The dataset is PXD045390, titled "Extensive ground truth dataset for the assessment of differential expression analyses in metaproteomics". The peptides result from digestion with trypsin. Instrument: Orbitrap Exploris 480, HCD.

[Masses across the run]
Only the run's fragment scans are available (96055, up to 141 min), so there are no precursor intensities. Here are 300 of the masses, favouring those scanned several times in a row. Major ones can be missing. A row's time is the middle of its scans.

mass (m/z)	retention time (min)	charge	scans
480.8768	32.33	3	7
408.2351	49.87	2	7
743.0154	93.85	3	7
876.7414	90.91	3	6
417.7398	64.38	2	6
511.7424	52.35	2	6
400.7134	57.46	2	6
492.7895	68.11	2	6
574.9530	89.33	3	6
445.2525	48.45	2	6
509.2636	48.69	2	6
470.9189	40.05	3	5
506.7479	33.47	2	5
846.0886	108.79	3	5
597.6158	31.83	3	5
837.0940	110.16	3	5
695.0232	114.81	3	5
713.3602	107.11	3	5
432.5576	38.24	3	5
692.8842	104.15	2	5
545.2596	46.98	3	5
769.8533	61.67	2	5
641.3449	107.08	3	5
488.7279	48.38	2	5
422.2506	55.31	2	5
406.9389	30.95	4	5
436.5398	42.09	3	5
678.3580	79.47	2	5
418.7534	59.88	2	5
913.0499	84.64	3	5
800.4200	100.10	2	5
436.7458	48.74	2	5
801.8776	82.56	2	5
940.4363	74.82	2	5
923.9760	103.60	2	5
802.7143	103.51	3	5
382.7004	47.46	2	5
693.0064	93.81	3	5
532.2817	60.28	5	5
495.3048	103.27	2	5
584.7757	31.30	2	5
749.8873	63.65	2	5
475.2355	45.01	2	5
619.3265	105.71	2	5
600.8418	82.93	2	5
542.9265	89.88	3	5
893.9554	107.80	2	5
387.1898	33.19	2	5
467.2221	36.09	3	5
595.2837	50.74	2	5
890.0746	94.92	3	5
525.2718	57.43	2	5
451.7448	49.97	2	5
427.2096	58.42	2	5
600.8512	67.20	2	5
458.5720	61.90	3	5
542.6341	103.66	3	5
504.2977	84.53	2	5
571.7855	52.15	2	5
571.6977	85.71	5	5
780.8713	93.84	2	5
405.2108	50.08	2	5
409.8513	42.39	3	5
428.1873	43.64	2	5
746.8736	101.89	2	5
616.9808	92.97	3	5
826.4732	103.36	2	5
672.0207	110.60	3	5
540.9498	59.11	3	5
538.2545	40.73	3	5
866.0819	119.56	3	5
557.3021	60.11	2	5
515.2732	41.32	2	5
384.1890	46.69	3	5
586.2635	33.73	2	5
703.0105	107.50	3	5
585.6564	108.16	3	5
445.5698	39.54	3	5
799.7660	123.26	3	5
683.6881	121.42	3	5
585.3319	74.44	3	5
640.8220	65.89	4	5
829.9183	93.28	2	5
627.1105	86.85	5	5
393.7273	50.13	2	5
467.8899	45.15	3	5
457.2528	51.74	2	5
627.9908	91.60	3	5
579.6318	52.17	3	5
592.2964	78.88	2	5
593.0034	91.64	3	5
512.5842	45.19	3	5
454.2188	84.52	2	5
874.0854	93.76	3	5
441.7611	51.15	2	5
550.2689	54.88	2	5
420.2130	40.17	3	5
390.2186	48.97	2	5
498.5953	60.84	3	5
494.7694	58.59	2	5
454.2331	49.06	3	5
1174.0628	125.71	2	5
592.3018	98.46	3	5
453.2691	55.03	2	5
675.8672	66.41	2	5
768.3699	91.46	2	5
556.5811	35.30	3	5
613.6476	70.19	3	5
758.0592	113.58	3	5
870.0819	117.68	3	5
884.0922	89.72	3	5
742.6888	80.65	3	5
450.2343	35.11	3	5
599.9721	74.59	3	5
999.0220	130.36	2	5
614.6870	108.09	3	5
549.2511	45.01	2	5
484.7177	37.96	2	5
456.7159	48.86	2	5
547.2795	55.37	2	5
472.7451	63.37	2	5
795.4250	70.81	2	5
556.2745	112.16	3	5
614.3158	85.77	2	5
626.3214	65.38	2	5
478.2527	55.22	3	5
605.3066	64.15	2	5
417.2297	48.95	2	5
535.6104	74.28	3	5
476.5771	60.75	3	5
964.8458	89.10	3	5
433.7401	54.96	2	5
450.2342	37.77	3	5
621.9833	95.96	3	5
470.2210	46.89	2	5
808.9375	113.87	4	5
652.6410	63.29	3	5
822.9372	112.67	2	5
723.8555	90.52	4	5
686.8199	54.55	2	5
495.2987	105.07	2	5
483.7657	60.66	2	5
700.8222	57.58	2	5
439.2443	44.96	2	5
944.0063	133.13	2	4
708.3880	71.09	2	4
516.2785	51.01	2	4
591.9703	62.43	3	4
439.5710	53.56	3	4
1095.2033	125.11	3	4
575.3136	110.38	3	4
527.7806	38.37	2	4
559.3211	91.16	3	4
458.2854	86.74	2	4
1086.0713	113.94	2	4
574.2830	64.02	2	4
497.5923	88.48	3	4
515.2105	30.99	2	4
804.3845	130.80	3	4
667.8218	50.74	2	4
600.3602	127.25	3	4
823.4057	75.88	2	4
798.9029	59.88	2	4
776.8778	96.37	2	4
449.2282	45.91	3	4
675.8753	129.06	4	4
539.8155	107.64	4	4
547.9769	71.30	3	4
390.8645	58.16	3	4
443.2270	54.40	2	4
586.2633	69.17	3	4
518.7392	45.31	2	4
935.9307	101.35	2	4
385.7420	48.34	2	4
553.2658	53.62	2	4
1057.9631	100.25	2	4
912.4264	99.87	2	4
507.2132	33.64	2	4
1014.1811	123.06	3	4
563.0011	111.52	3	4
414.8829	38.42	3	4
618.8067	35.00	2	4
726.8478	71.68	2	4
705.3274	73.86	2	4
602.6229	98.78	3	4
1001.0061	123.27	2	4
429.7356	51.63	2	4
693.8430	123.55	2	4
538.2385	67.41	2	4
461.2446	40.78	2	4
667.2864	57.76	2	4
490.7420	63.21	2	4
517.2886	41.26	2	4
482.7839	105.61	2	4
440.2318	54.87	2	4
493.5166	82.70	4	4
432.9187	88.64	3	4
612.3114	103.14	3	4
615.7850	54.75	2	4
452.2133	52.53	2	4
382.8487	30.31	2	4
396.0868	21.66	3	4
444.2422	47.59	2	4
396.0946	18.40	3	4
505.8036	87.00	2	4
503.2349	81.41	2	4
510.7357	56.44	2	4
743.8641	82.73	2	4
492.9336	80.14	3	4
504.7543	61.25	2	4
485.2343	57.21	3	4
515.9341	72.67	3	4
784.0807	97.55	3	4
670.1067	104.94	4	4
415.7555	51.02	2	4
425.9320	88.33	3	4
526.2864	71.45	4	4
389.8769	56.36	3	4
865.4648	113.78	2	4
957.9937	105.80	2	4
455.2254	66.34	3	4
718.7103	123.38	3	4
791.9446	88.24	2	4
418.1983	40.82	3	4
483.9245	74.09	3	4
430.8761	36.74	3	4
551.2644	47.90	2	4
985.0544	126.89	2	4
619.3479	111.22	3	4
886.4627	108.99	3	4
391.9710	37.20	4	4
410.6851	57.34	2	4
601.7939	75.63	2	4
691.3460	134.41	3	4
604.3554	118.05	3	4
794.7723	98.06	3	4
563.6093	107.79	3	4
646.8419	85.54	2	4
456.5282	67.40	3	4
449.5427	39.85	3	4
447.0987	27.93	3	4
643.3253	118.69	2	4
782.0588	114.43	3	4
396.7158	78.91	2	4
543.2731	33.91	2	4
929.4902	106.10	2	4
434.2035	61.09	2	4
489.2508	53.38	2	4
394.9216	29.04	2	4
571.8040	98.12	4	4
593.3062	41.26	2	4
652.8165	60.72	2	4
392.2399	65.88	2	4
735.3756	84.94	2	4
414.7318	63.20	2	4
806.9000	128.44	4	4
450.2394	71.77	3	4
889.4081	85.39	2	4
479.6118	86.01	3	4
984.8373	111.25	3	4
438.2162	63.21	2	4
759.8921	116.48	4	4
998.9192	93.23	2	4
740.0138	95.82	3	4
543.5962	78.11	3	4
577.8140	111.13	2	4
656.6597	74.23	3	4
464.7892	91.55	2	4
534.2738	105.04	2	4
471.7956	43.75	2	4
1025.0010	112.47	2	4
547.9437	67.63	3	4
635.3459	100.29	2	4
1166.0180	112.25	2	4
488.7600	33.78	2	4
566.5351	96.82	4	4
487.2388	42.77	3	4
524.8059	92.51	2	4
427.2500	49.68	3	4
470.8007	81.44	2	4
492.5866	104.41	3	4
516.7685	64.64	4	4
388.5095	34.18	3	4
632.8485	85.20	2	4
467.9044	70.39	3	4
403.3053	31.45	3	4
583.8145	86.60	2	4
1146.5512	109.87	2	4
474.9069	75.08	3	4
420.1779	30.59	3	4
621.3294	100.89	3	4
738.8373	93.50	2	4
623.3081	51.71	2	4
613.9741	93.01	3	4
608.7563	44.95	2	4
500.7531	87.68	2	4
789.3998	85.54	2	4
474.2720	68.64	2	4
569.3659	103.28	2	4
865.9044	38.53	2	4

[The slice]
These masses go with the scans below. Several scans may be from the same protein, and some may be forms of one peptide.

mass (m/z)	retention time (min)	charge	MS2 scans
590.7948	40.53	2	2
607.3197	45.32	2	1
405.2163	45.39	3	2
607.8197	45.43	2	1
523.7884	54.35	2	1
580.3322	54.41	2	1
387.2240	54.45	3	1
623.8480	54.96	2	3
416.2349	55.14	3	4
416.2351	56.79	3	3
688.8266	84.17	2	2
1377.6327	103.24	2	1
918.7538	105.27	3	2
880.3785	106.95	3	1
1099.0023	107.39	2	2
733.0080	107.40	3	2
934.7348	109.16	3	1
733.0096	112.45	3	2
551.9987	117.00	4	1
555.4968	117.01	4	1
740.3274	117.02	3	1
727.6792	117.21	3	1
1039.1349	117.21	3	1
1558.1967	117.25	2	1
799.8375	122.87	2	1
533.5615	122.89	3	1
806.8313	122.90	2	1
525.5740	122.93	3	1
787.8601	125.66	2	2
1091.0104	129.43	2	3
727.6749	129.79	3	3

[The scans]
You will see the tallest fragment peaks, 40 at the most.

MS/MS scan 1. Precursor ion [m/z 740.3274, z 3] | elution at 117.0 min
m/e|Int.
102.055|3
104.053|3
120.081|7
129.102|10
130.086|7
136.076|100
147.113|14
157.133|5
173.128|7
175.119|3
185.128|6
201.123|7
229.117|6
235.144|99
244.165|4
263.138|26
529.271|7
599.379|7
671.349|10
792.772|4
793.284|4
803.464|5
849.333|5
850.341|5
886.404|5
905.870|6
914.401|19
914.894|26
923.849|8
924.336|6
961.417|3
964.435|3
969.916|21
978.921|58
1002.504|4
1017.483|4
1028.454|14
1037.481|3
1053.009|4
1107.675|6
Top candidate: YVEGGSYEYAAGMGFPELIK, carrying a calcium ion in place of two protons (+37.947 Da) at an undetermined site
Confidence: 40%
Close rivals: something unlisted, 60%
Source protein: Dipeptide binding component of ABC transporter (dppA, Q1ML81, Rhizobium johnstonii), if the peptide is right
Fragment ions: 147.113: y1, 599.379: y5, 803.464: y7, 914.401: y17 2+, 978.921: y18 2+, 1028.454: y19 2+, 263.138: b2, 129.102: y1-H2O, 130.086: y1-NH3, 969.916: y18-H2O 2+, 235.144: a2, 201.123: int VE-CO, 229.117: int VE, 102.055: imm(E), 104.053: imm(M), 120.081: imm(F), 136.076: imm(Y)

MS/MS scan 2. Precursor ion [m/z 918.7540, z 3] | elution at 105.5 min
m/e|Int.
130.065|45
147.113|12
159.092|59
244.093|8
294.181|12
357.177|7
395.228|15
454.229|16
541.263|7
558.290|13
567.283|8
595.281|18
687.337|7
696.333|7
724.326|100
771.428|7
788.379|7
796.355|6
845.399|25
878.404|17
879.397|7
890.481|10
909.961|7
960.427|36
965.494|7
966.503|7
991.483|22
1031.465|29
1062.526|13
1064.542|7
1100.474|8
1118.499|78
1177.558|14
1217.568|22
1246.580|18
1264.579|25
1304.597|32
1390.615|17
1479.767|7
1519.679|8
Top candidate: HGGTEIEPGLADSWSVSADGTEYTFK
Confidence: 99%
Source protein: Dipeptide binding component of ABC transporter (dppA, Q1ML81, Rhizobium johnstonii)
Fragment ions: 147.113: y1, 294.181: y2, 395.228: y3, 558.290: y4, 687.337: y5, 788.379: y6, 845.399: y7, 960.427: y8, 1031.465: y9, 1118.499: y10, 1217.568: y11, 1304.597: y12, 595.281: b6, 724.326: b7, 878.404: b9, 991.483: b10, 1062.526: b11, 1177.558: b12, 1264.579: b13, 541.263: y4-NH3, 1100.474: y10-H2O, 1246.580: b13-H2O, 1519.679: b15-H2O, 696.333: a7, 244.093: int ADG, 357.177: int GLAD, 454.229: int PGLAD, 159.092: imm(W)

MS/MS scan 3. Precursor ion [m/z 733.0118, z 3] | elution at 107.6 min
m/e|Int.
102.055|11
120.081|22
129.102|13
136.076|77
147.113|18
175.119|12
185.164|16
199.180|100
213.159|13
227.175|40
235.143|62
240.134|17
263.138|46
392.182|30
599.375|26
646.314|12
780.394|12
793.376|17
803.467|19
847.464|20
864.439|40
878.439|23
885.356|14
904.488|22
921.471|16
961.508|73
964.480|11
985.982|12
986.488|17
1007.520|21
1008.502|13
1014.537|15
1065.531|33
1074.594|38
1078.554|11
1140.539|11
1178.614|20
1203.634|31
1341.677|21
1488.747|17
Top candidate: YVEGGSYEYAAGM(ox)GFPELIK
Confidence: 90%
Source protein: Dipeptide binding component of ABC transporter (dppA, Q1ML81, Rhizobium johnstonii)
Fragment ions: 147.113: y1, 599.375: y5, 803.467: y7, 1007.520: y9, 1078.554: y10, 263.138: b2, 392.182: b3, 885.356: b8, 129.102: y1-H2O, 235.143: a2, 102.055: imm(E), 120.081: imm(F), 136.076: imm(Y)
Likely also present: LIENPAAFYITFDNKEVGR, charge 3, m/z 733.05; its peaks: 175.119: y1, 227.175: b2, 964.480: y8, 1065.531: y9, 1178.614: y10, 1341.677: y11, 1488.747: y12

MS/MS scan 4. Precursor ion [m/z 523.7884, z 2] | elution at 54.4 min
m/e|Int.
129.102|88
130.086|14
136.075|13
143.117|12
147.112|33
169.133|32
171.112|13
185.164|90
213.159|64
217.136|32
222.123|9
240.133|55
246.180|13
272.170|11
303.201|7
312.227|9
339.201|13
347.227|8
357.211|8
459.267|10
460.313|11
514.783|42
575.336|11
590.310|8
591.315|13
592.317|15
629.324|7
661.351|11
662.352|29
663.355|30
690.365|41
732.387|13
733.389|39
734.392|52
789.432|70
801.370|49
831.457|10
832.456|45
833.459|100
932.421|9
Top candidate: EKVDDLTVK
Confidence: 99%
Source protein: Dipeptide binding component of ABC transporter (dppA, Q1ML81, Rhizobium johnstonii)
Fragment ions: 147.112: y1, 246.180: y2, 347.227: y3, 460.313: y4, 575.336: y5, 690.365: y6, 789.432: y7, 459.267: y8 2+, 357.211: b3, 129.102: y1-H2O, 130.086: y1-NH3, 240.133: b2-H2O, 339.201: b3-H2O, 514.783: precursor-H2O 2+

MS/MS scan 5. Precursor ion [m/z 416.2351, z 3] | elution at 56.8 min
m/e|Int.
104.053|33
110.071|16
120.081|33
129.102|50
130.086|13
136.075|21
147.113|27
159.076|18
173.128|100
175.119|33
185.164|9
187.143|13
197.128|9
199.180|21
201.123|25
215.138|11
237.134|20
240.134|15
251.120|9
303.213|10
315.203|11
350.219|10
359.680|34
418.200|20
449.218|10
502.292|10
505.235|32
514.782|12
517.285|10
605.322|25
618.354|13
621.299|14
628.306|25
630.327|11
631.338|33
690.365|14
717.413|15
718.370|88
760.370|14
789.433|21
Compared with scan 4, the neutral mass is about 200.12 Da heavier. The peaks in common include that scan's y1, y6 and y7.
Top candidate: SIEKVDDLTVK
Confidence: 90%
Source protein: Dipeptide binding component of ABC transporter (dppA, Q1ML81, Rhizobium johnstonii)
Fragment ions: 147.113: y1, 690.365: y6, 789.433: y7, 201.123: b2, 129.102: y1-H2O, 130.086: y1-NH3, 514.782: y9-H2O 2+, 173.128: a2

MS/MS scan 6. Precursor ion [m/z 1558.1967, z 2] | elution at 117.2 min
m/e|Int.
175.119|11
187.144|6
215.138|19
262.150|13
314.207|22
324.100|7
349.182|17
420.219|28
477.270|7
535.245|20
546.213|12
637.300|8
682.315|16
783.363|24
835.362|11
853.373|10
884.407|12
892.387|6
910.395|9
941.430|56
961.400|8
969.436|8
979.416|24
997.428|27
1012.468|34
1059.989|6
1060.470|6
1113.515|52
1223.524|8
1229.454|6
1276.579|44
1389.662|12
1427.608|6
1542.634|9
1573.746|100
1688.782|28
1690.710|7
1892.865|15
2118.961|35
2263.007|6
Top candidate: TLVYC(cam)SEGSPEGFDPSLYTAGTTFDASSR
Confidence: 99%
Source protein: Dipeptide binding component of ABC transporter (dppA, Q1ML81, Rhizobium johnstonii)
Fragment ions: 175.119: y1, 262.150: y2, 349.182: y3, 420.219: y4, 535.245: y5, 682.315: y6, 783.363: y7, 884.407: y8, 941.430: y9, 1012.468: y10, 1113.515: y11, 1276.579: y12, 1389.662: y13, 1573.746: y15, 1688.782: y16, 1892.865: y18, 2118.961: y20, 1059.989: y20 2+, 2263.007: y22, 215.138: b2, 314.207: b3, 477.270: b4, 637.300: b5, 853.373: b7, 910.395: b8, 997.428: b9, 1223.524: b11, 1427.608: b13, 1542.634: b14, 835.362: b7-H2O, 892.387: b8-H2O, 979.416: b9-H2O, 187.144: a2, 969.436: a9, 324.100: int YC(cam)

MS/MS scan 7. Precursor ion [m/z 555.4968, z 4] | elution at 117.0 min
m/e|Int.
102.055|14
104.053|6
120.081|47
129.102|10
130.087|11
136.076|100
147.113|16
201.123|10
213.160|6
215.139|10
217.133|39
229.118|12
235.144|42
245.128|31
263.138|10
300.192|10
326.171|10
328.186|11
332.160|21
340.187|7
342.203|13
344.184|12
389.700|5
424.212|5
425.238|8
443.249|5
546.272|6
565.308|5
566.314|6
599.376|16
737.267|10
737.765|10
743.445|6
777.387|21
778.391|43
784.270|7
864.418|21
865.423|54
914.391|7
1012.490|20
Top candidate: YVEGGSYEYAAGMGFPELIK + a calcium ion in place of two protons (+37.947 Da) (site open)
Confidence: 40%
Close rivals: something unlisted, 60%
Source protein: Dipeptide binding component of ABC transporter (dppA, Q1ML81, Rhizobium johnstonii), if the peptide is right
Fragment ions: 147.113: y1, 599.376: y5, 300.192: y5 2+, 263.138: b2, 129.102: y1-H2O, 130.087: y1-NH3, 245.128: b2-H2O, 235.144: a2, 201.123: int VE-CO, 229.118: int VE, 340.187: int PEL, 102.055: imm(E), 104.053: imm(M), 120.081: imm(F), 136.076: imm(Y)

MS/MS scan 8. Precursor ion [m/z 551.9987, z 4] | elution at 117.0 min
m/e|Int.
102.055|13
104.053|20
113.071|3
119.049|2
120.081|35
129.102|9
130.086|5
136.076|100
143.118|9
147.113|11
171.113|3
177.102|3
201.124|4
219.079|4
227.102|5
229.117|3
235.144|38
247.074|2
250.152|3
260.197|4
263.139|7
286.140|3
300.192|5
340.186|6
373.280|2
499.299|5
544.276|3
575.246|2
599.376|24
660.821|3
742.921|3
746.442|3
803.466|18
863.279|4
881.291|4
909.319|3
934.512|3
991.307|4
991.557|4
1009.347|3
Top candidate: YVEGGSYEYAAGMGFPELIK with an aluminium ion in place of three protons (+23.958 Da) (unlocalised)
Confidence: 40%
Close rivals: something unlisted, 60%
Source protein: Dipeptide binding component of ABC transporter (dppA, Q1ML81, Rhizobium johnstonii), if the peptide is right
Fragment ions: 147.113: y1, 260.197: y2, 373.280: y3, 599.376: y5, 300.192: y5 2+, 746.442: y6, 803.466: y7, 934.512: y8, 263.139: b2, 909.319: b8, 129.102: y1-H2O, 130.086: y1-NH3, 575.246: b6-H2O, 235.144: a2, 201.124: int VE-CO, 227.102: int PE, 229.117: int VE, 286.140: int VEG, 340.186: int PEL, 102.055: imm(E), 104.053: imm(M), 120.081: imm(F), 136.076: imm(Y)

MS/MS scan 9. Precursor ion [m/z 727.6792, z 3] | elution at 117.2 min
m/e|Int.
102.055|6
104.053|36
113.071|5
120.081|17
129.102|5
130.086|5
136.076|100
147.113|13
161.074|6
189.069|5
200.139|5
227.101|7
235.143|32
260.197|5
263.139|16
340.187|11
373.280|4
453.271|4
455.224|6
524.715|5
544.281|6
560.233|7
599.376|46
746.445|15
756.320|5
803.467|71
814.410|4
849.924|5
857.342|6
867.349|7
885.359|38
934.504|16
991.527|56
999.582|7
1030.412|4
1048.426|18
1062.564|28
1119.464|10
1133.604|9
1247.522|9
Against scan 3, this peptide measures about 16.00 Da lighter. Shared peaks include that scan's b2, b8, y1, y5 and y7. Shifted by that mass: scan 3's y9 to 991.527, y10 to 1062.564.
Top candidate: YVEGGSYEYAAGMGFPELIK
Confidence: 99%
Source protein: Dipeptide binding component of ABC transporter (dppA, Q1ML81, Rhizobium johnstonii)
Fragment ions: 147.113: y1, 260.197: y2, 373.280: y3, 599.376: y5, 746.445: y6, 803.467: y7, 934.504: y8, 991.527: y9, 1062.564: y10, 1133.604: y11, 263.139: b2, 756.320: b7, 885.359: b8, 1048.426: b9, 1119.464: b10, 1247.522: b12, 129.102: y1-H2O, 130.086: y1-NH3, 867.349: b8-H2O, 1030.412: b9-H2O, 235.143: a2, 161.074: int GM-CO, 189.069: int GM, 227.101: int PE, 340.187: int PEL, 453.271: int PELI, 102.055: imm(E), 104.053: imm(M), 120.081: imm(F), 136.076: imm(Y)

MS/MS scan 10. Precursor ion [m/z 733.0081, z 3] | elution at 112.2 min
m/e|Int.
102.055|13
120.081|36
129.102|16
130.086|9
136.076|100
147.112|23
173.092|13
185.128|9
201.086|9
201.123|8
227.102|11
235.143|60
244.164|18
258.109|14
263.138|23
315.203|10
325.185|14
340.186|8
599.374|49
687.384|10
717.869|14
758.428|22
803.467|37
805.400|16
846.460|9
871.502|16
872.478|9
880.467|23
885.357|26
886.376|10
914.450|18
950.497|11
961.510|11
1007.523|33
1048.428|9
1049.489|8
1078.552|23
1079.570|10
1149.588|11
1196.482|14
The same precursor as scan 3, but 5 min later. Shared peaks include scan 3's b2, b8, y1, y5, y7, y9 and y10.
Top candidate: YVEGGSYEYAAGM(ox)GFPELIK
Confidence: 90%
Source protein: Dipeptide binding component of ABC transporter (dppA, Q1ML81, Rhizobium johnstonii)
Fragment ions: 147.112: y1, 599.374: y5, 803.467: y7, 950.497: y8, 1007.523: y9, 1078.552: y10, 1149.588: y11, 263.138: b2, 885.357: b8, 1048.428: b9, 129.102: y1-H2O, 130.086: y1-NH3, 235.143: a2, 227.102: int PE, 340.186: int PEL, 102.055: imm(E), 120.081: imm(F), 136.076: imm(Y)

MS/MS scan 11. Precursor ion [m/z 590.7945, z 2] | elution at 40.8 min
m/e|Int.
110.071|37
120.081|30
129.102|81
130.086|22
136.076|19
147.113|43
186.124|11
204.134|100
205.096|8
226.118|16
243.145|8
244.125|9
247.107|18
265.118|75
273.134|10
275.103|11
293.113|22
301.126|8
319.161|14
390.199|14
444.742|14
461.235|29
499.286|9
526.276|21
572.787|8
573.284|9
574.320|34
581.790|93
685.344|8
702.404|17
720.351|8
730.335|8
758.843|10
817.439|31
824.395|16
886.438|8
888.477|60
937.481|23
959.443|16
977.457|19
Top candidate: EYADKLAADGK
Confidence: 99%
Source protein: Dipeptide binding component of ABC transporter (dppA, Q1ML81, Rhizobium johnstonii)
Fragment ions: 147.113: y1, 204.134: y2, 319.161: y3, 390.199: y4, 461.235: y5, 574.320: y6, 817.439: y8, 888.477: y9, 444.742: y9 2+, 526.276: y10 2+, 293.113: b2, 720.351: b6, 977.457: b9, 129.102: y1-H2O, 130.086: y1-NH3, 186.124: y2-H2O, 275.103: b2-H2O, 959.443: b9-H2O, 265.118: a2, 581.790: precursor-H2O 2+, 136.076: imm(Y)

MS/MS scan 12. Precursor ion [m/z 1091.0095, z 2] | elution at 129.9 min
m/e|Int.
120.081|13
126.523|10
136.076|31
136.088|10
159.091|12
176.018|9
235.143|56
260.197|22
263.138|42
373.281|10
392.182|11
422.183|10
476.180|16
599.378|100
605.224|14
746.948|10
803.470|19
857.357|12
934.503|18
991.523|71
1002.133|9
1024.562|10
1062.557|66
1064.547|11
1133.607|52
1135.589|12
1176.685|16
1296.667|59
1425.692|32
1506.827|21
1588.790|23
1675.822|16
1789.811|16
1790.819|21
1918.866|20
Same neutral mass as scan 9, at another charge, but 13 min later. Shared peaks include scan 9's y2, y3, y5, y7, y8, y9, y10 and y11.
Top candidate: YVEGGSYEYAAGMGFPELIK
Confidence: 99%
Source protein: Dipeptide binding component of ABC transporter (dppA, Q1ML81, Rhizobium johnstonii)
Fragment ions: 260.197: y2, 373.281: y3, 599.378: y5, 803.470: y7, 934.503: y8, 991.523: y9, 1062.557: y10, 1133.607: y11, 1296.667: y12, 1425.692: y13, 1588.790: y14, 1675.822: y15, 1789.811: y17, 1918.866: y18, 263.138: b2, 392.182: b3, 235.143: a2, 120.081: imm(F), 136.076: imm(Y), 1790.819: y17 isotope

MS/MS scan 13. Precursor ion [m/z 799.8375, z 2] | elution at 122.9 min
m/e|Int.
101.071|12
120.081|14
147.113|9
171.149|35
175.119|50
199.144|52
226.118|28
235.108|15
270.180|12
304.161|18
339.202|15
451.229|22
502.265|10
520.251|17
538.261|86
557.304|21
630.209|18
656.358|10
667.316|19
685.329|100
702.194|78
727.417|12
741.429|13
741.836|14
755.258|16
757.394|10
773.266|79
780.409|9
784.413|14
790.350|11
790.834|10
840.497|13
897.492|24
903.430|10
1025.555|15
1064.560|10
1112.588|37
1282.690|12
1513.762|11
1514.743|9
Top candidate: DFNADDVIFSFER and an aluminium ion in place of three protons (+23.958 Da), position not fixed by the fragments
Confidence: 90%
Source protein: Dipeptide binding component of ABC transporter (dppA, Q1ML81, Rhizobium johnstonii)
Fragment ions: 175.119: y1, 304.161: y2, 451.229: y3, 538.261: y4, 685.329: y5, 702.194: b6, 520.251: y4-H2O, 667.316: y5-H2O, 780.409: y6-H2O, 235.108: a2, 790.834: precursor-H2O 2+, 120.081: imm(F)

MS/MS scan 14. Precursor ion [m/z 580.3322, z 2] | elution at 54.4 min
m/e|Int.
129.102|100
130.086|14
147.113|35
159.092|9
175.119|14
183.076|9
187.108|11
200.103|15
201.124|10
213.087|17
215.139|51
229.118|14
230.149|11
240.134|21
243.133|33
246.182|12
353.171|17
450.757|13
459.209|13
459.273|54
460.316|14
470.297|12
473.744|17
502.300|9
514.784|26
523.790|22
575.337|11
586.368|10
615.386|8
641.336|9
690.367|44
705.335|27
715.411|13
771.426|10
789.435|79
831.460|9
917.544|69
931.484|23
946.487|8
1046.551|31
Relative to scan 5, this peptide measures about 87.03 Da lighter. Recurring here: that scan's y1, y6 and y7.
Top candidate: IEKVDDLTVK
Confidence: 99%
Source protein: Dipeptide binding component of ABC transporter (dppA, Q1ML81, Rhizobium johnstonii)
Fragment ions: 147.113: y1, 246.182: y2, 460.316: y4, 575.337: y5, 690.367: y6, 789.435: y7, 459.273: y8 2+, 523.790: y9 2+, 243.133: b2, 470.297: b4, 129.102: y1-H2O, 130.086: y1-NH3, 771.426: y7-H2O, 450.757: y8-NH3 2+, 514.784: y9-H2O 2+, 215.139: a2, 201.124: int TV, 229.118: int DL

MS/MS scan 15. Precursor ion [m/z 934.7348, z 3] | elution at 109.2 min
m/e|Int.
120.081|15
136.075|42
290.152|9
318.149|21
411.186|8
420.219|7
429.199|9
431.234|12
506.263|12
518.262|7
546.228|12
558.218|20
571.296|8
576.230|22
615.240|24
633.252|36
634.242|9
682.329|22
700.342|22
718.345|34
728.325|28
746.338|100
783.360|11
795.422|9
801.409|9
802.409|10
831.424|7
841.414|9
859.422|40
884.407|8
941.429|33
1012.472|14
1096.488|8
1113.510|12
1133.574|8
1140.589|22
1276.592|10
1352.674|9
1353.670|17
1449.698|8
Relative to scan 6, the neutral mass is about 313.20 Da lighter. Recurring here: that scan's y4, y7, y8, y9, y10, y11 and y12.
Top candidate: YC(cam)SEGSPEGFDPSLYTAGTTFDASSR
Confidence: 90%
Source protein: Dipeptide binding component of ABC transporter (dppA, Q1ML81, Rhizobium johnstonii)
Fragment ions: 420.219: y4, 783.360: y7, 884.407: y8, 941.429: y9, 1012.472: y10, 1113.510: y11, 1276.592: y12, 1096.488: y11-NH3, 120.081: imm(F), 136.075: imm(Y)

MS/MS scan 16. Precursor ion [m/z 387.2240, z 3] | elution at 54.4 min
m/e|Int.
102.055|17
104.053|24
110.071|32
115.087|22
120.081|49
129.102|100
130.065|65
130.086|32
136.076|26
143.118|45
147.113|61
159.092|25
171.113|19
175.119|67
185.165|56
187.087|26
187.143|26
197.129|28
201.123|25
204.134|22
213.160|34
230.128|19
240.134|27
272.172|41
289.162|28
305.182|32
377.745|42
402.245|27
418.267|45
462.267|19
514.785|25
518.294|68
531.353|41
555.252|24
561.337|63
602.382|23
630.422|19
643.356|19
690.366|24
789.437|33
The same neutral mass as scan 14, at another charge and at about the same time. Recurring here: that scan's y1, y6 and y7.
Top candidate: IEKVDDLTVK
Confidence: 85%
Close rivals: something unlisted, 15%
Source protein: Dipeptide binding component of ABC transporter (dppA, Q1ML81, Rhizobium johnstonii)
Fragment ions: 147.113: y1, 690.366: y6, 789.437: y7, 129.102: y1-H2O, 130.086: y1-NH3, 514.785: y9-H2O 2+, 102.055: imm(E)

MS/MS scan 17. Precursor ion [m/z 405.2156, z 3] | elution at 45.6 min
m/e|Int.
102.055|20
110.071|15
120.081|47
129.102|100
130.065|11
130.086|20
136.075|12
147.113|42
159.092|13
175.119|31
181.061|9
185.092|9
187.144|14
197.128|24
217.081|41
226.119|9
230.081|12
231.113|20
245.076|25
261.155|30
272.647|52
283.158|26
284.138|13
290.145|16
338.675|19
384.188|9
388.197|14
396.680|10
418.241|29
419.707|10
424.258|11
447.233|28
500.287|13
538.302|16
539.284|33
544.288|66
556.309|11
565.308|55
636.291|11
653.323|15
Top candidate: QLKADNPWNK
Confidence: 99%
Source protein: Dipeptide binding component of ABC transporter (dppA, Q1ML81, Rhizobium johnstonii)
Fragment ions: 147.113: y1, 261.155: y2, 447.233: y3, 544.288: y4, 272.647: y4 2+, 556.309: b5, 129.102: y1-H2O, 130.086: y1-NH3, 424.258: b4-NH3, 538.302: b5-H2O, 539.284: b5-NH3, 653.323: b6-NH3, 159.092: imm(W)

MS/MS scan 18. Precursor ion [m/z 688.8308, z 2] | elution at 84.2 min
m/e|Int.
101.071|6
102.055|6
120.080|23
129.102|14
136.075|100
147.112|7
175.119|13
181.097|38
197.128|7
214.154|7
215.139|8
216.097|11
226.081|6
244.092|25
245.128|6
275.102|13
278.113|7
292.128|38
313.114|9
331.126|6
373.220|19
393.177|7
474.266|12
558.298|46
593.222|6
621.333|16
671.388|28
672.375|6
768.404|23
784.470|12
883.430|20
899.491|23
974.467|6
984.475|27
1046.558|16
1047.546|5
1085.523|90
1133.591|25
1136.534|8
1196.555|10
Top candidate: YQTTDFFTPTR
Confidence: 99%
Source protein: Dipeptide binding component of ABC transporter (dppA, Q1ML81, Rhizobium johnstonii)
Fragment ions: 175.119: y1, 373.220: y3, 474.266: y4, 621.333: y5, 768.404: y6, 883.430: y7, 984.475: y8, 1085.523: y9, 292.128: b2, 393.177: b3, 1196.555: y10-NH3, 275.102: b2-NH3, 101.071: imm(Q), 120.080: imm(F), 136.075: imm(Y)
Likely also present: NESFDILPASQR, charge 2, m/z 688.85; its peaks: 244.092: b2, 331.126: b3, 558.298: y5, 593.222: b5, 784.470: y7, 899.491: y8, 1046.558: y9, 1133.591: y10

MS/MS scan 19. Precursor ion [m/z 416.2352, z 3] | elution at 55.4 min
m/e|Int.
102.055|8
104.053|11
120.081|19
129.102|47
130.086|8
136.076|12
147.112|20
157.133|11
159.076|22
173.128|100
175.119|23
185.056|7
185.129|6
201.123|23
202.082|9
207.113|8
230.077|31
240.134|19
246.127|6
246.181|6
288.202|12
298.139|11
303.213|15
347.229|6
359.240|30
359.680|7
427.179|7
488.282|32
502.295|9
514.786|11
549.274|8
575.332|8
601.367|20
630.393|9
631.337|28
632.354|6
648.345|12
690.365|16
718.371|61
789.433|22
The same precursor as scan 5. Shared peaks include that scan's b2, y1, y6 and y7.
Top candidate: SIEKVDDLTVK
Confidence: 99%
Source protein: Dipeptide binding component of ABC transporter (dppA, Q1ML81, Rhizobium johnstonii)
Fragment ions: 147.112: y1, 246.181: y2, 347.229: y3, 690.365: y6, 789.433: y7, 201.123: b2, 129.102: y1-H2O, 130.086: y1-NH3, 514.786: y9-H2O 2+, 173.128: a2, 102.055: imm(E)

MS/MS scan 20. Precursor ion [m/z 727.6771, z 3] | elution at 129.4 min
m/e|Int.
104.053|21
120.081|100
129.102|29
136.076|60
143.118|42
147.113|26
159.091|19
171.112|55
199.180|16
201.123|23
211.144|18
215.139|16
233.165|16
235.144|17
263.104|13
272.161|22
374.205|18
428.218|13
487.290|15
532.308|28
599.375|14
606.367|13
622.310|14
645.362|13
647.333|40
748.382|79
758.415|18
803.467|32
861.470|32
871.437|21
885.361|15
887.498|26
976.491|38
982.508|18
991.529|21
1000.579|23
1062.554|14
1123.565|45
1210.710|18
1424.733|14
The same neutral mass as scan 12, at another charge and at about the same time. The peaks in common include that scan's y5, y7 and y9.
Top candidate: YVEGGSYEYAAGMGFPELIK
Confidence: 90%
Source protein: Dipeptide binding component of ABC transporter (dppA, Q1ML81, Rhizobium johnstonii)
Fragment ions: 147.113: y1, 599.375: y5, 803.467: y7, 991.529: y9, 885.361: b8, 129.102: y1-H2O, 235.144: a2, 104.053: imm(M), 120.081: imm(F), 136.076: imm(Y)

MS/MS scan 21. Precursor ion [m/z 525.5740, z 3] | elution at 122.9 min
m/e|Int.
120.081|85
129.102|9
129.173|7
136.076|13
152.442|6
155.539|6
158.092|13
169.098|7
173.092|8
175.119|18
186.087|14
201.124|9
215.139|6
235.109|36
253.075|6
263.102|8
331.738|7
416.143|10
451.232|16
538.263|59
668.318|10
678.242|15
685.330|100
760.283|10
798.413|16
Compared with scan 13, the neutral mass is about 23.96 Da lighter. Shared peaks include scan 13's y1, y3, y4 and y5. Moved by the same mass: that scan's b6 to 678.242.
Top candidate: DFNADDVIFSFER
Confidence: 99%
Source protein: Dipeptide binding component of ABC transporter (dppA, Q1ML81, Rhizobium johnstonii)
Fragment ions: 175.119: y1, 451.232: y3, 538.263: y4, 685.330: y5, 798.413: y6, 263.102: b2, 678.242: b6, 158.092: y1-NH3, 760.283: b7-NH3, 235.109: a2, 186.087: int NA, 416.143: int NADD, 120.081: imm(F)

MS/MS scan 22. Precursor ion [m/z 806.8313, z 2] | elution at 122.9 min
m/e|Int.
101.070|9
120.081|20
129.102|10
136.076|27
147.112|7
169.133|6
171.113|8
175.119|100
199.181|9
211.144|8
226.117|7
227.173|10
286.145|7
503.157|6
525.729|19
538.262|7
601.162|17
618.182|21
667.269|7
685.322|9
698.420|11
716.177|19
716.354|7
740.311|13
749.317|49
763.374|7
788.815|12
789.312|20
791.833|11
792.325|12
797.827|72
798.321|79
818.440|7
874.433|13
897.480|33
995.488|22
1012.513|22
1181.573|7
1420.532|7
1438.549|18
Relative to scan 21, this peptide measures about 37.95 Da heavier. The peaks in common include scan 21's y1, y4 and y5. Moved by the same mass: scan 21's b6 to 716.177.
Top candidate: DFNADDVIFSFER and a calcium ion in place of two protons (+37.947 Da), position not fixed by the fragments
Confidence: 90%
Source protein: Dipeptide binding component of ABC transporter (dppA, Q1ML81, Rhizobium johnstonii)
Fragment ions: 175.119: y1, 538.262: y4, 685.322: y5, 897.480: y7, 1012.513: y8, 749.317: y12 2+, 601.162: b5, 716.177: b6, 1438.549: b12, 995.488: y8-NH3, 667.269: y11-NH3 2+, 740.311: y12-H2O 2+, 1420.532: b12-H2O, 797.827: precursor-H2O 2+, 798.321: precursor-NH3 2+, 120.081: imm(F)

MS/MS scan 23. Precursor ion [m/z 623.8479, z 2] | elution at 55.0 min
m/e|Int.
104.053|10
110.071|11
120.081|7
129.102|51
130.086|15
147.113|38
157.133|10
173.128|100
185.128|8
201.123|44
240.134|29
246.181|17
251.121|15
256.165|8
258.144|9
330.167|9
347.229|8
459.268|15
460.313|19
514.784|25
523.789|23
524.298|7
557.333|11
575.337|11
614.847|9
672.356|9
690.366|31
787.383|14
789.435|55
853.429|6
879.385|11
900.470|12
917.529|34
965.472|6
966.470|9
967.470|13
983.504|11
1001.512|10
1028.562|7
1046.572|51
The same neutral mass as scan 5, in a different charge state, but 2 min earlier. Recurring here: scan 5's b2, y1, y6 and y7.
Top candidate: SIEKVDDLTVK
Confidence: 99%
Source protein: Dipeptide binding component of ABC transporter (dppA, Q1ML81, Rhizobium johnstonii)
Fragment ions: 147.113: y1, 246.181: y2, 347.229: y3, 460.313: y4, 575.337: y5, 690.366: y6, 789.435: y7, 917.529: y8, 459.268: y8 2+, 1046.572: y9, 523.789: y9 2+, 201.123: b2, 330.167: b3, 557.333: b5, 672.356: b6, 787.383: b7, 900.470: b8, 1001.512: b9, 129.102: y1-H2O, 130.086: y1-NH3, 1028.562: y9-H2O, 514.784: y9-H2O 2+, 983.504: b9-H2O, 173.128: a2, 614.847: precursor-H2O 2+, 240.134: int EK-H2O, 258.144: int EK

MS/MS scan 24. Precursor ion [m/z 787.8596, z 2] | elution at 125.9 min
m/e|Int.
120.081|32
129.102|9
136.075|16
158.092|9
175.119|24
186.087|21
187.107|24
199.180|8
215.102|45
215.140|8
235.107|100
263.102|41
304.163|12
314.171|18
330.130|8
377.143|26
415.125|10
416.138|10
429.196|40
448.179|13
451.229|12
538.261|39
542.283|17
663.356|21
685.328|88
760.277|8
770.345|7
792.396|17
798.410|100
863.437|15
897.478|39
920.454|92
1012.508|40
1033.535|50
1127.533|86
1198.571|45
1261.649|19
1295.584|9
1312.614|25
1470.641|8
Same neutral mass as scan 21, in a different charge state, but 3 min later. Recurring here: that scan's b2, y1, y3, y4, y5 and y6.
Top candidate: DFNADDVIFSFER
Confidence: 99%
Source protein: Dipeptide binding component of ABC transporter (dppA, Q1ML81, Rhizobium johnstonii)
Fragment ions: 175.119: y1, 304.163: y2, 451.229: y3, 538.261: y4, 685.328: y5, 798.410: y6, 897.478: y7, 1012.508: y8, 1127.533: y9, 1198.571: y10, 1312.614: y11, 263.102: b2, 377.143: b3, 448.179: b4, 158.092: y1-NH3, 1295.584: y11-NH3, 760.277: b7-NH3, 235.107: a2, 186.087: int NA, 330.130: int DDV, 416.138: int NADD, 120.081: imm(F)
Likely also present: DVVDILGAEGFNIGR, charge 2, m/z 787.91; its peaks: 215.102: b2, 314.171: b3, 429.196: b4, 542.283: b5, 663.356: y6, 792.396: y7, 863.437: y8, 920.454: y9, 1033.535: y10, 1261.649: y12

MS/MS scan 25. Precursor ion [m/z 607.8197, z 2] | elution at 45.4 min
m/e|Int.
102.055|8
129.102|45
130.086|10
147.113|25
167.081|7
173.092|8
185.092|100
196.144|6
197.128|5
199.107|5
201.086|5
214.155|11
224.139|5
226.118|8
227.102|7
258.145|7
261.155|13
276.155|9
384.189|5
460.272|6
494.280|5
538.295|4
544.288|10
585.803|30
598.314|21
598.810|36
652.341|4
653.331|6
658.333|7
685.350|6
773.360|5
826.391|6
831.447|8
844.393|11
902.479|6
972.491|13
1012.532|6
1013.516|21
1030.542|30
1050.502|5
Top candidate: QLKADNPWNK selected as M+1
Confidence: 99%
Source protein: Dipeptide binding component of ABC transporter (dppA, Q1ML81, Rhizobium johnstonii)
Fragment ions: 147.113: y1, 261.155: y2, 544.288: y4, 658.333: y5, 773.360: y6, 844.393: y7, 972.491: y8, 129.102: y1-H2O, 130.086: y1-NH3, 826.391: y7-H2O, 224.139: b2-H2O, 538.295: b5-H2O, 652.341: b6-H2O, 653.331: b6-NH3, 1050.502: b9-NH3, 214.155: a2, 598.314: precursor-H2O 2+, 598.810: precursor-NH3 2+

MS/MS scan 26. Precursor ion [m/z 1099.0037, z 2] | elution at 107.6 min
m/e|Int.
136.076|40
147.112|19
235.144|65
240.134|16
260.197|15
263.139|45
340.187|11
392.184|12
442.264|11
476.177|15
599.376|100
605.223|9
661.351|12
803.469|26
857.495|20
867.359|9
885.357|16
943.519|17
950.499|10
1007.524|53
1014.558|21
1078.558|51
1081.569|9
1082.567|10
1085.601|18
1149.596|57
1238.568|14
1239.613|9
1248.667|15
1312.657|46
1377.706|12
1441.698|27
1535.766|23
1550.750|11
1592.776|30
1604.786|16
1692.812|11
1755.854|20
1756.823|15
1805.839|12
Same neutral mass as scan 10, in a different charge state, but 5 min earlier. Recurring here: that scan's b8, y1, y5, y7, y8, y9, y10 and y11.
Top candidate: YVEGGSYEYAAGM(ox)GFPELIK
Confidence: 90%
Source protein: Dipeptide binding component of ABC transporter (dppA, Q1ML81, Rhizobium johnstonii)
Fragment ions: 147.112: y1, 260.197: y2, 599.376: y5, 803.469: y7, 950.499: y8, 1007.524: y9, 1078.558: y10, 1149.596: y11, 1312.657: y12, 1441.698: y13, 1805.839: y17, 263.139: b2, 392.184: b3, 885.357: b8, 943.519: y9-CH4SO, 1014.558: y10-CH4SO, 1085.601: y11-CH4SO, 1248.667: y12-CH4SO, 1377.706: y13-CH4SO, 867.359: b8-H2O, 235.144: a2, 340.187: int PEL, 136.076: imm(Y)

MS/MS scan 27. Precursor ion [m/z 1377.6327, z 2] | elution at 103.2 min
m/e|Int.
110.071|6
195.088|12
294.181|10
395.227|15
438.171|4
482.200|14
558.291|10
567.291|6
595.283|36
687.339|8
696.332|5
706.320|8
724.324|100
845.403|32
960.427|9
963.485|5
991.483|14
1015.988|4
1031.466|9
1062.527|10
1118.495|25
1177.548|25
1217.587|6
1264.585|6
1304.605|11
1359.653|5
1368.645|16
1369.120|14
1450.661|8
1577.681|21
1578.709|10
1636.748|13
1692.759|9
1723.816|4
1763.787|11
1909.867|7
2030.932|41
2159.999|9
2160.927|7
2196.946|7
The same neutral mass as scan 2, in a different charge state, but 2 min earlier. The peaks in common include that scan's y4, y5, y7, y8, y9, y10, y11 and y12.
Top candidate: HGGTEIEPGLADSWSVSADGTEYTFK
Confidence: 99%
Source protein: Dipeptide binding component of ABC transporter (dppA, Q1ML81, Rhizobium johnstonii)
Fragment ions: 294.181: y2, 395.227: y3, 558.291: y4, 687.339: y5, 845.403: y7, 960.427: y8, 1031.466: y9, 1118.495: y10, 1217.587: y11, 1304.605: y12, 1577.681: y14, 1692.759: y15, 1763.787: y16, 2030.932: y19, 1015.988: y19 2+, 2159.999: y20, 195.088: b2, 482.200: b5, 595.283: b6, 724.324: b7, 991.483: b10, 1062.527: b11, 1177.548: b12, 1264.585: b13, 1450.661: b14, 1636.748: b16, 1723.816: b17, 1909.867: b19, 2196.946: b22, 706.320: b7-H2O, 567.291: a6, 696.332: a7, 963.485: a10, 1368.645: precursor-H2O 2+, 1369.120: precursor-NH3 2+, 110.071: imm(H)

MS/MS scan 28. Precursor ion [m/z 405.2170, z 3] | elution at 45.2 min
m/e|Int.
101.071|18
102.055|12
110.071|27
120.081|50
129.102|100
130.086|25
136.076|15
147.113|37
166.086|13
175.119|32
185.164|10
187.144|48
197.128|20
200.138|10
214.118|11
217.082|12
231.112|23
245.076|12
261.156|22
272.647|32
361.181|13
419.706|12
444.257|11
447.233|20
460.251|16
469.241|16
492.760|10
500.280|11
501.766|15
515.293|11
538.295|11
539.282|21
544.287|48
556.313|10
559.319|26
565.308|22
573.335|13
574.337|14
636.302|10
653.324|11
The same precursor as scan 17 and at about the same time. Shared peaks include scan 17's b5, y1, y2, y3, y4 and y4 2+.
Top candidate: QLKADNPWNK
Confidence: 99%
Source protein: Dipeptide binding component of ABC transporter (dppA, Q1ML81, Rhizobium johnstonii)
Fragment ions: 147.113: y1, 261.156: y2, 447.233: y3, 544.287: y4, 272.647: y4 2+, 556.313: b5, 129.102: y1-H2O, 130.086: y1-NH3, 538.295: b5-H2O, 539.282: b5-NH3, 653.324: b6-NH3, 101.071: a1

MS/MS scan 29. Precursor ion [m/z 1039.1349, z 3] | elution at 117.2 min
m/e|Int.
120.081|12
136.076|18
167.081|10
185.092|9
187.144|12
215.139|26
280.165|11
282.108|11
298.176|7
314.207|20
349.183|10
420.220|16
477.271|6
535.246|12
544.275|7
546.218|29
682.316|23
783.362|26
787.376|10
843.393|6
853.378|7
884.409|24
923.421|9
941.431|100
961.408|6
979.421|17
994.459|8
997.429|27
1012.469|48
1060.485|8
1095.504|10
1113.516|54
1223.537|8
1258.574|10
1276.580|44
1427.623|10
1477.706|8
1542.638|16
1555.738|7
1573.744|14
The same neutral mass as scan 6, in a different charge state and at about the same time. Recurring here: that scan's y6, y7, y8, y9, y10, y11, y12 and y15.
Top candidate: TLVYC(cam)SEGSPEGFDPSLYTAGTTFDASSR
Confidence: 99%
Source protein: Dipeptide binding component of ABC transporter (dppA, Q1ML81, Rhizobium johnstonii)
Fragment ions: 349.183: y3, 420.220: y4, 535.246: y5, 682.316: y6, 783.362: y7, 884.409: y8, 941.431: y9, 1012.469: y10, 1113.516: y11, 1276.580: y12, 1573.744: y15, 787.376: y15 2+, 215.139: b2, 314.207: b3, 477.271: b4, 853.378: b7, 997.429: b9, 1427.623: b13, 1542.638: b14, 923.421: y9-H2O, 994.459: y10-H2O, 1095.504: y11-H2O, 1258.574: y12-H2O, 1555.738: y15-H2O, 979.421: b9-H2O, 187.144: a2, 167.081: int SP-H2O, 185.092: int SP, 280.165: int PSL-H2O, 298.176: int PSL, 546.218: int PEGFD, 120.081: imm(F), 136.076: imm(Y)

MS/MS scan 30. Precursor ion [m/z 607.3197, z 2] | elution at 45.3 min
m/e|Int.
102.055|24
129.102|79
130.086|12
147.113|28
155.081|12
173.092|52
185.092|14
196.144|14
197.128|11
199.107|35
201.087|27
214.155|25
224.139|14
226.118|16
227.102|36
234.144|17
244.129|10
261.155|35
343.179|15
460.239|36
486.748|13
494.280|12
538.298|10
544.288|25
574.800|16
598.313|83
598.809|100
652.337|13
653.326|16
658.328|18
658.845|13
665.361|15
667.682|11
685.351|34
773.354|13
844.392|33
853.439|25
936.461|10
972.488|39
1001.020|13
Same neutral mass as scan 17, at another charge and at about the same time. The peaks in common include scan 17's y1, y2 and y4.
Top candidate: QLKADNPWNK
Confidence: 99%
Source protein: Dipeptide binding component of ABC transporter (dppA, Q1ML81, Rhizobium johnstonii)
Fragment ions: 147.113: y1, 261.155: y2, 544.288: y4, 658.328: y5, 773.354: y6, 844.392: y7, 972.488: y8, 486.748: y8 2+, 129.102: y1-H2O, 130.086: y1-NH3, 244.129: y2-NH3, 224.139: b2-H2O, 538.298: b5-H2O, 652.337: b6-H2O, 653.326: b6-NH3, 936.461: b8-NH3, 214.155: a2, 598.313: precursor-H2O 2+, 598.809: precursor-NH3 2+

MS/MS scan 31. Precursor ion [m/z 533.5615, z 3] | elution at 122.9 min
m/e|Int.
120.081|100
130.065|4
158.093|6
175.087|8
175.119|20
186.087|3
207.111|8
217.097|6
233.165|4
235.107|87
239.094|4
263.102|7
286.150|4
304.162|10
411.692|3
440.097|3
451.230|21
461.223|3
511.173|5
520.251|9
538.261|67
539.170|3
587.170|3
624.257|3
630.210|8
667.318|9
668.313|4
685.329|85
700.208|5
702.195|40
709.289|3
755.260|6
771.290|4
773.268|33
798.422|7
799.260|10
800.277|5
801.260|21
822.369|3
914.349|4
The same neutral mass as scan 13, in a different charge state and at about the same time. The peaks in common include that scan's b6, y1, y2, y3, y4 and y5.
Top candidate: DFNADDVIFSFER and an aluminium ion in place of three protons (+23.958 Da), position not fixed by the fragments
Confidence: 90%
Source protein: Dipeptide binding component of ABC transporter (dppA, Q1ML81, Rhizobium johnstonii)
Fragment ions: 175.119: y1, 304.162: y2, 451.230: y3, 538.261: y4, 685.329: y5, 798.422: y6, 263.102: b2, 587.170: b5, 702.195: b6, 801.260: b7, 914.349: b8, 158.093: y1-NH3, 286.150: y2-H2O, 520.251: y4-H2O, 667.318: y5-H2O, 668.313: y5-NH3, 235.107: a2, 773.268: a7, 186.087: int NA, 440.097: int NAD(al)D, 120.081: imm(F)

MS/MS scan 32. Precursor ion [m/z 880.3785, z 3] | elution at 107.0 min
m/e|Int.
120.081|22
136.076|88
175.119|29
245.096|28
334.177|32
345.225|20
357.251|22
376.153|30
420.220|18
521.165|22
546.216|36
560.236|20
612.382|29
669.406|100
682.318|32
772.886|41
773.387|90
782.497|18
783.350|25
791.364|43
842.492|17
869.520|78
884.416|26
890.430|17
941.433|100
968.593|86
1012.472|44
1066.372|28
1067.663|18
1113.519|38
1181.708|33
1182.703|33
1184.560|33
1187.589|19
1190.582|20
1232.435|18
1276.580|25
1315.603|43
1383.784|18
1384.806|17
Against scan 15, the neutral mass is about 163.07 Da lighter. Shared peaks include that scan's y4, y8, y9, y10, y11 and y12.
Top candidate: C(cam)SEGSPEGFDPSLYTAGTTFDASSR
Confidence: 90%
Source protein: Dipeptide binding component of ABC transporter (dppA, Q1ML81, Rhizobium johnstonii)
Fragment ions: 175.119: y1, 420.220: y4, 682.318: y6, 884.416: y8, 941.433: y9, 1012.472: y10, 1113.519: y11, 1276.580: y12, 521.165: b5, 1066.372: b10, 546.216: int PEGFD, 120.081: imm(F), 136.076: imm(Y)

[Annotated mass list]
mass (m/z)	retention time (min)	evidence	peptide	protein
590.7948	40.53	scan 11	EYADKLAADGK	dppA
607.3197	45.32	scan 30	QLKADNPWNK	dppA
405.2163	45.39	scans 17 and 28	QLKADNPWNK	dppA
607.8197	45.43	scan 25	QLKADNPWNK selected as M+1	dppA
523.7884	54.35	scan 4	EKVDDLTVK	dppA
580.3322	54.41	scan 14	IEKVDDLTVK	dppA
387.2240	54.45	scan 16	IEKVDDLTVK	dppA
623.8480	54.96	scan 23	SIEKVDDLTVK	dppA
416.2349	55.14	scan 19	SIEKVDDLTVK	dppA
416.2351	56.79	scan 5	SIEKVDDLTVK	dppA
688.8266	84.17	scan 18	YQTTDFFTPTR	dppA
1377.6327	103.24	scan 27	HGGTEIEPGLADSWSVSADGTEYTFK	dppA
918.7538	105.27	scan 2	HGGTEIEPGLADSWSVSADGTEYTFK	dppA
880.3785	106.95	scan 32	C(cam)SEGSPEGFDPSLYTAGTTFDASSR	dppA
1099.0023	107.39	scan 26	YVEGGSYEYAAGM(ox)GFPELIK	dppA
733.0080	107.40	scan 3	YVEGGSYEYAAGM(ox)GFPELIK	dppA
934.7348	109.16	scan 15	YC(cam)SEGSPEGFDPSLYTAGTTFDASSR	dppA
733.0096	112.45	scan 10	YVEGGSYEYAAGM(ox)GFPELIK	dppA
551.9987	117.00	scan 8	YVEGGSYEYAAGMGFPELIK with an aluminium ion in place of three protons (+23.958 Da); the site is not settled (only a guess)	dppA, if the peptide is right
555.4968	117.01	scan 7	YVEGGSYEYAAGMGFPELIK + a calcium ion in place of two protons (+37.947 Da) (site open) (only a guess)	dppA, if the peptide is right
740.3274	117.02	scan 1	YVEGGSYEYAAGMGFPELIK, carrying a calcium ion in place of two protons (+37.947 Da) at an undetermined site (only a guess)	dppA, if the peptide is right
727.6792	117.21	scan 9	YVEGGSYEYAAGMGFPELIK	dppA
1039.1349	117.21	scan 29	TLVYC(cam)SEGSPEGFDPSLYTAGTTFDASSR	dppA
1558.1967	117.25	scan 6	TLVYC(cam)SEGSPEGFDPSLYTAGTTFDASSR	dppA
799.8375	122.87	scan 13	DFNADDVIFSFER and an aluminium ion in place of three protons (+23.958 Da), position not fixed by the fragments	dppA
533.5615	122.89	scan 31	DFNADDVIFSFER + an aluminium ion in place of three protons (+23.958 Da) (site open)	dppA
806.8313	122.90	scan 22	DFNADDVIFSFER with a calcium ion in place of two protons (+37.947 Da) (unlocalised)	dppA
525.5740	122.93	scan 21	DFNADDVIFSFER	dppA
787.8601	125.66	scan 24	DFNADDVIFSFER	dppA
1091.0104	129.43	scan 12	YVEGGSYEYAAGMGFPELIK	dppA
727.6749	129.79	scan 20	YVEGGSYEYAAGMGFPELIK	dppA

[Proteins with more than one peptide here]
- Scans 2, 3, 4, 5, 6, 9, 10, 11, 12, 13, 14, 15, 16, 17, 18, 19, 20, 21, 22, 23, 24, 25, 26, 27, 28, 29, 30, 31 and 32: 12 peptides of Dipeptide binding component of ABC transporter (dppA, Q1ML81, Rhizobium johnstonii). These scans cover residues 25-53, 64-89, 96-160 and 185-195 of its 531 residues. Scans 1, 7 and 8 may belong here too.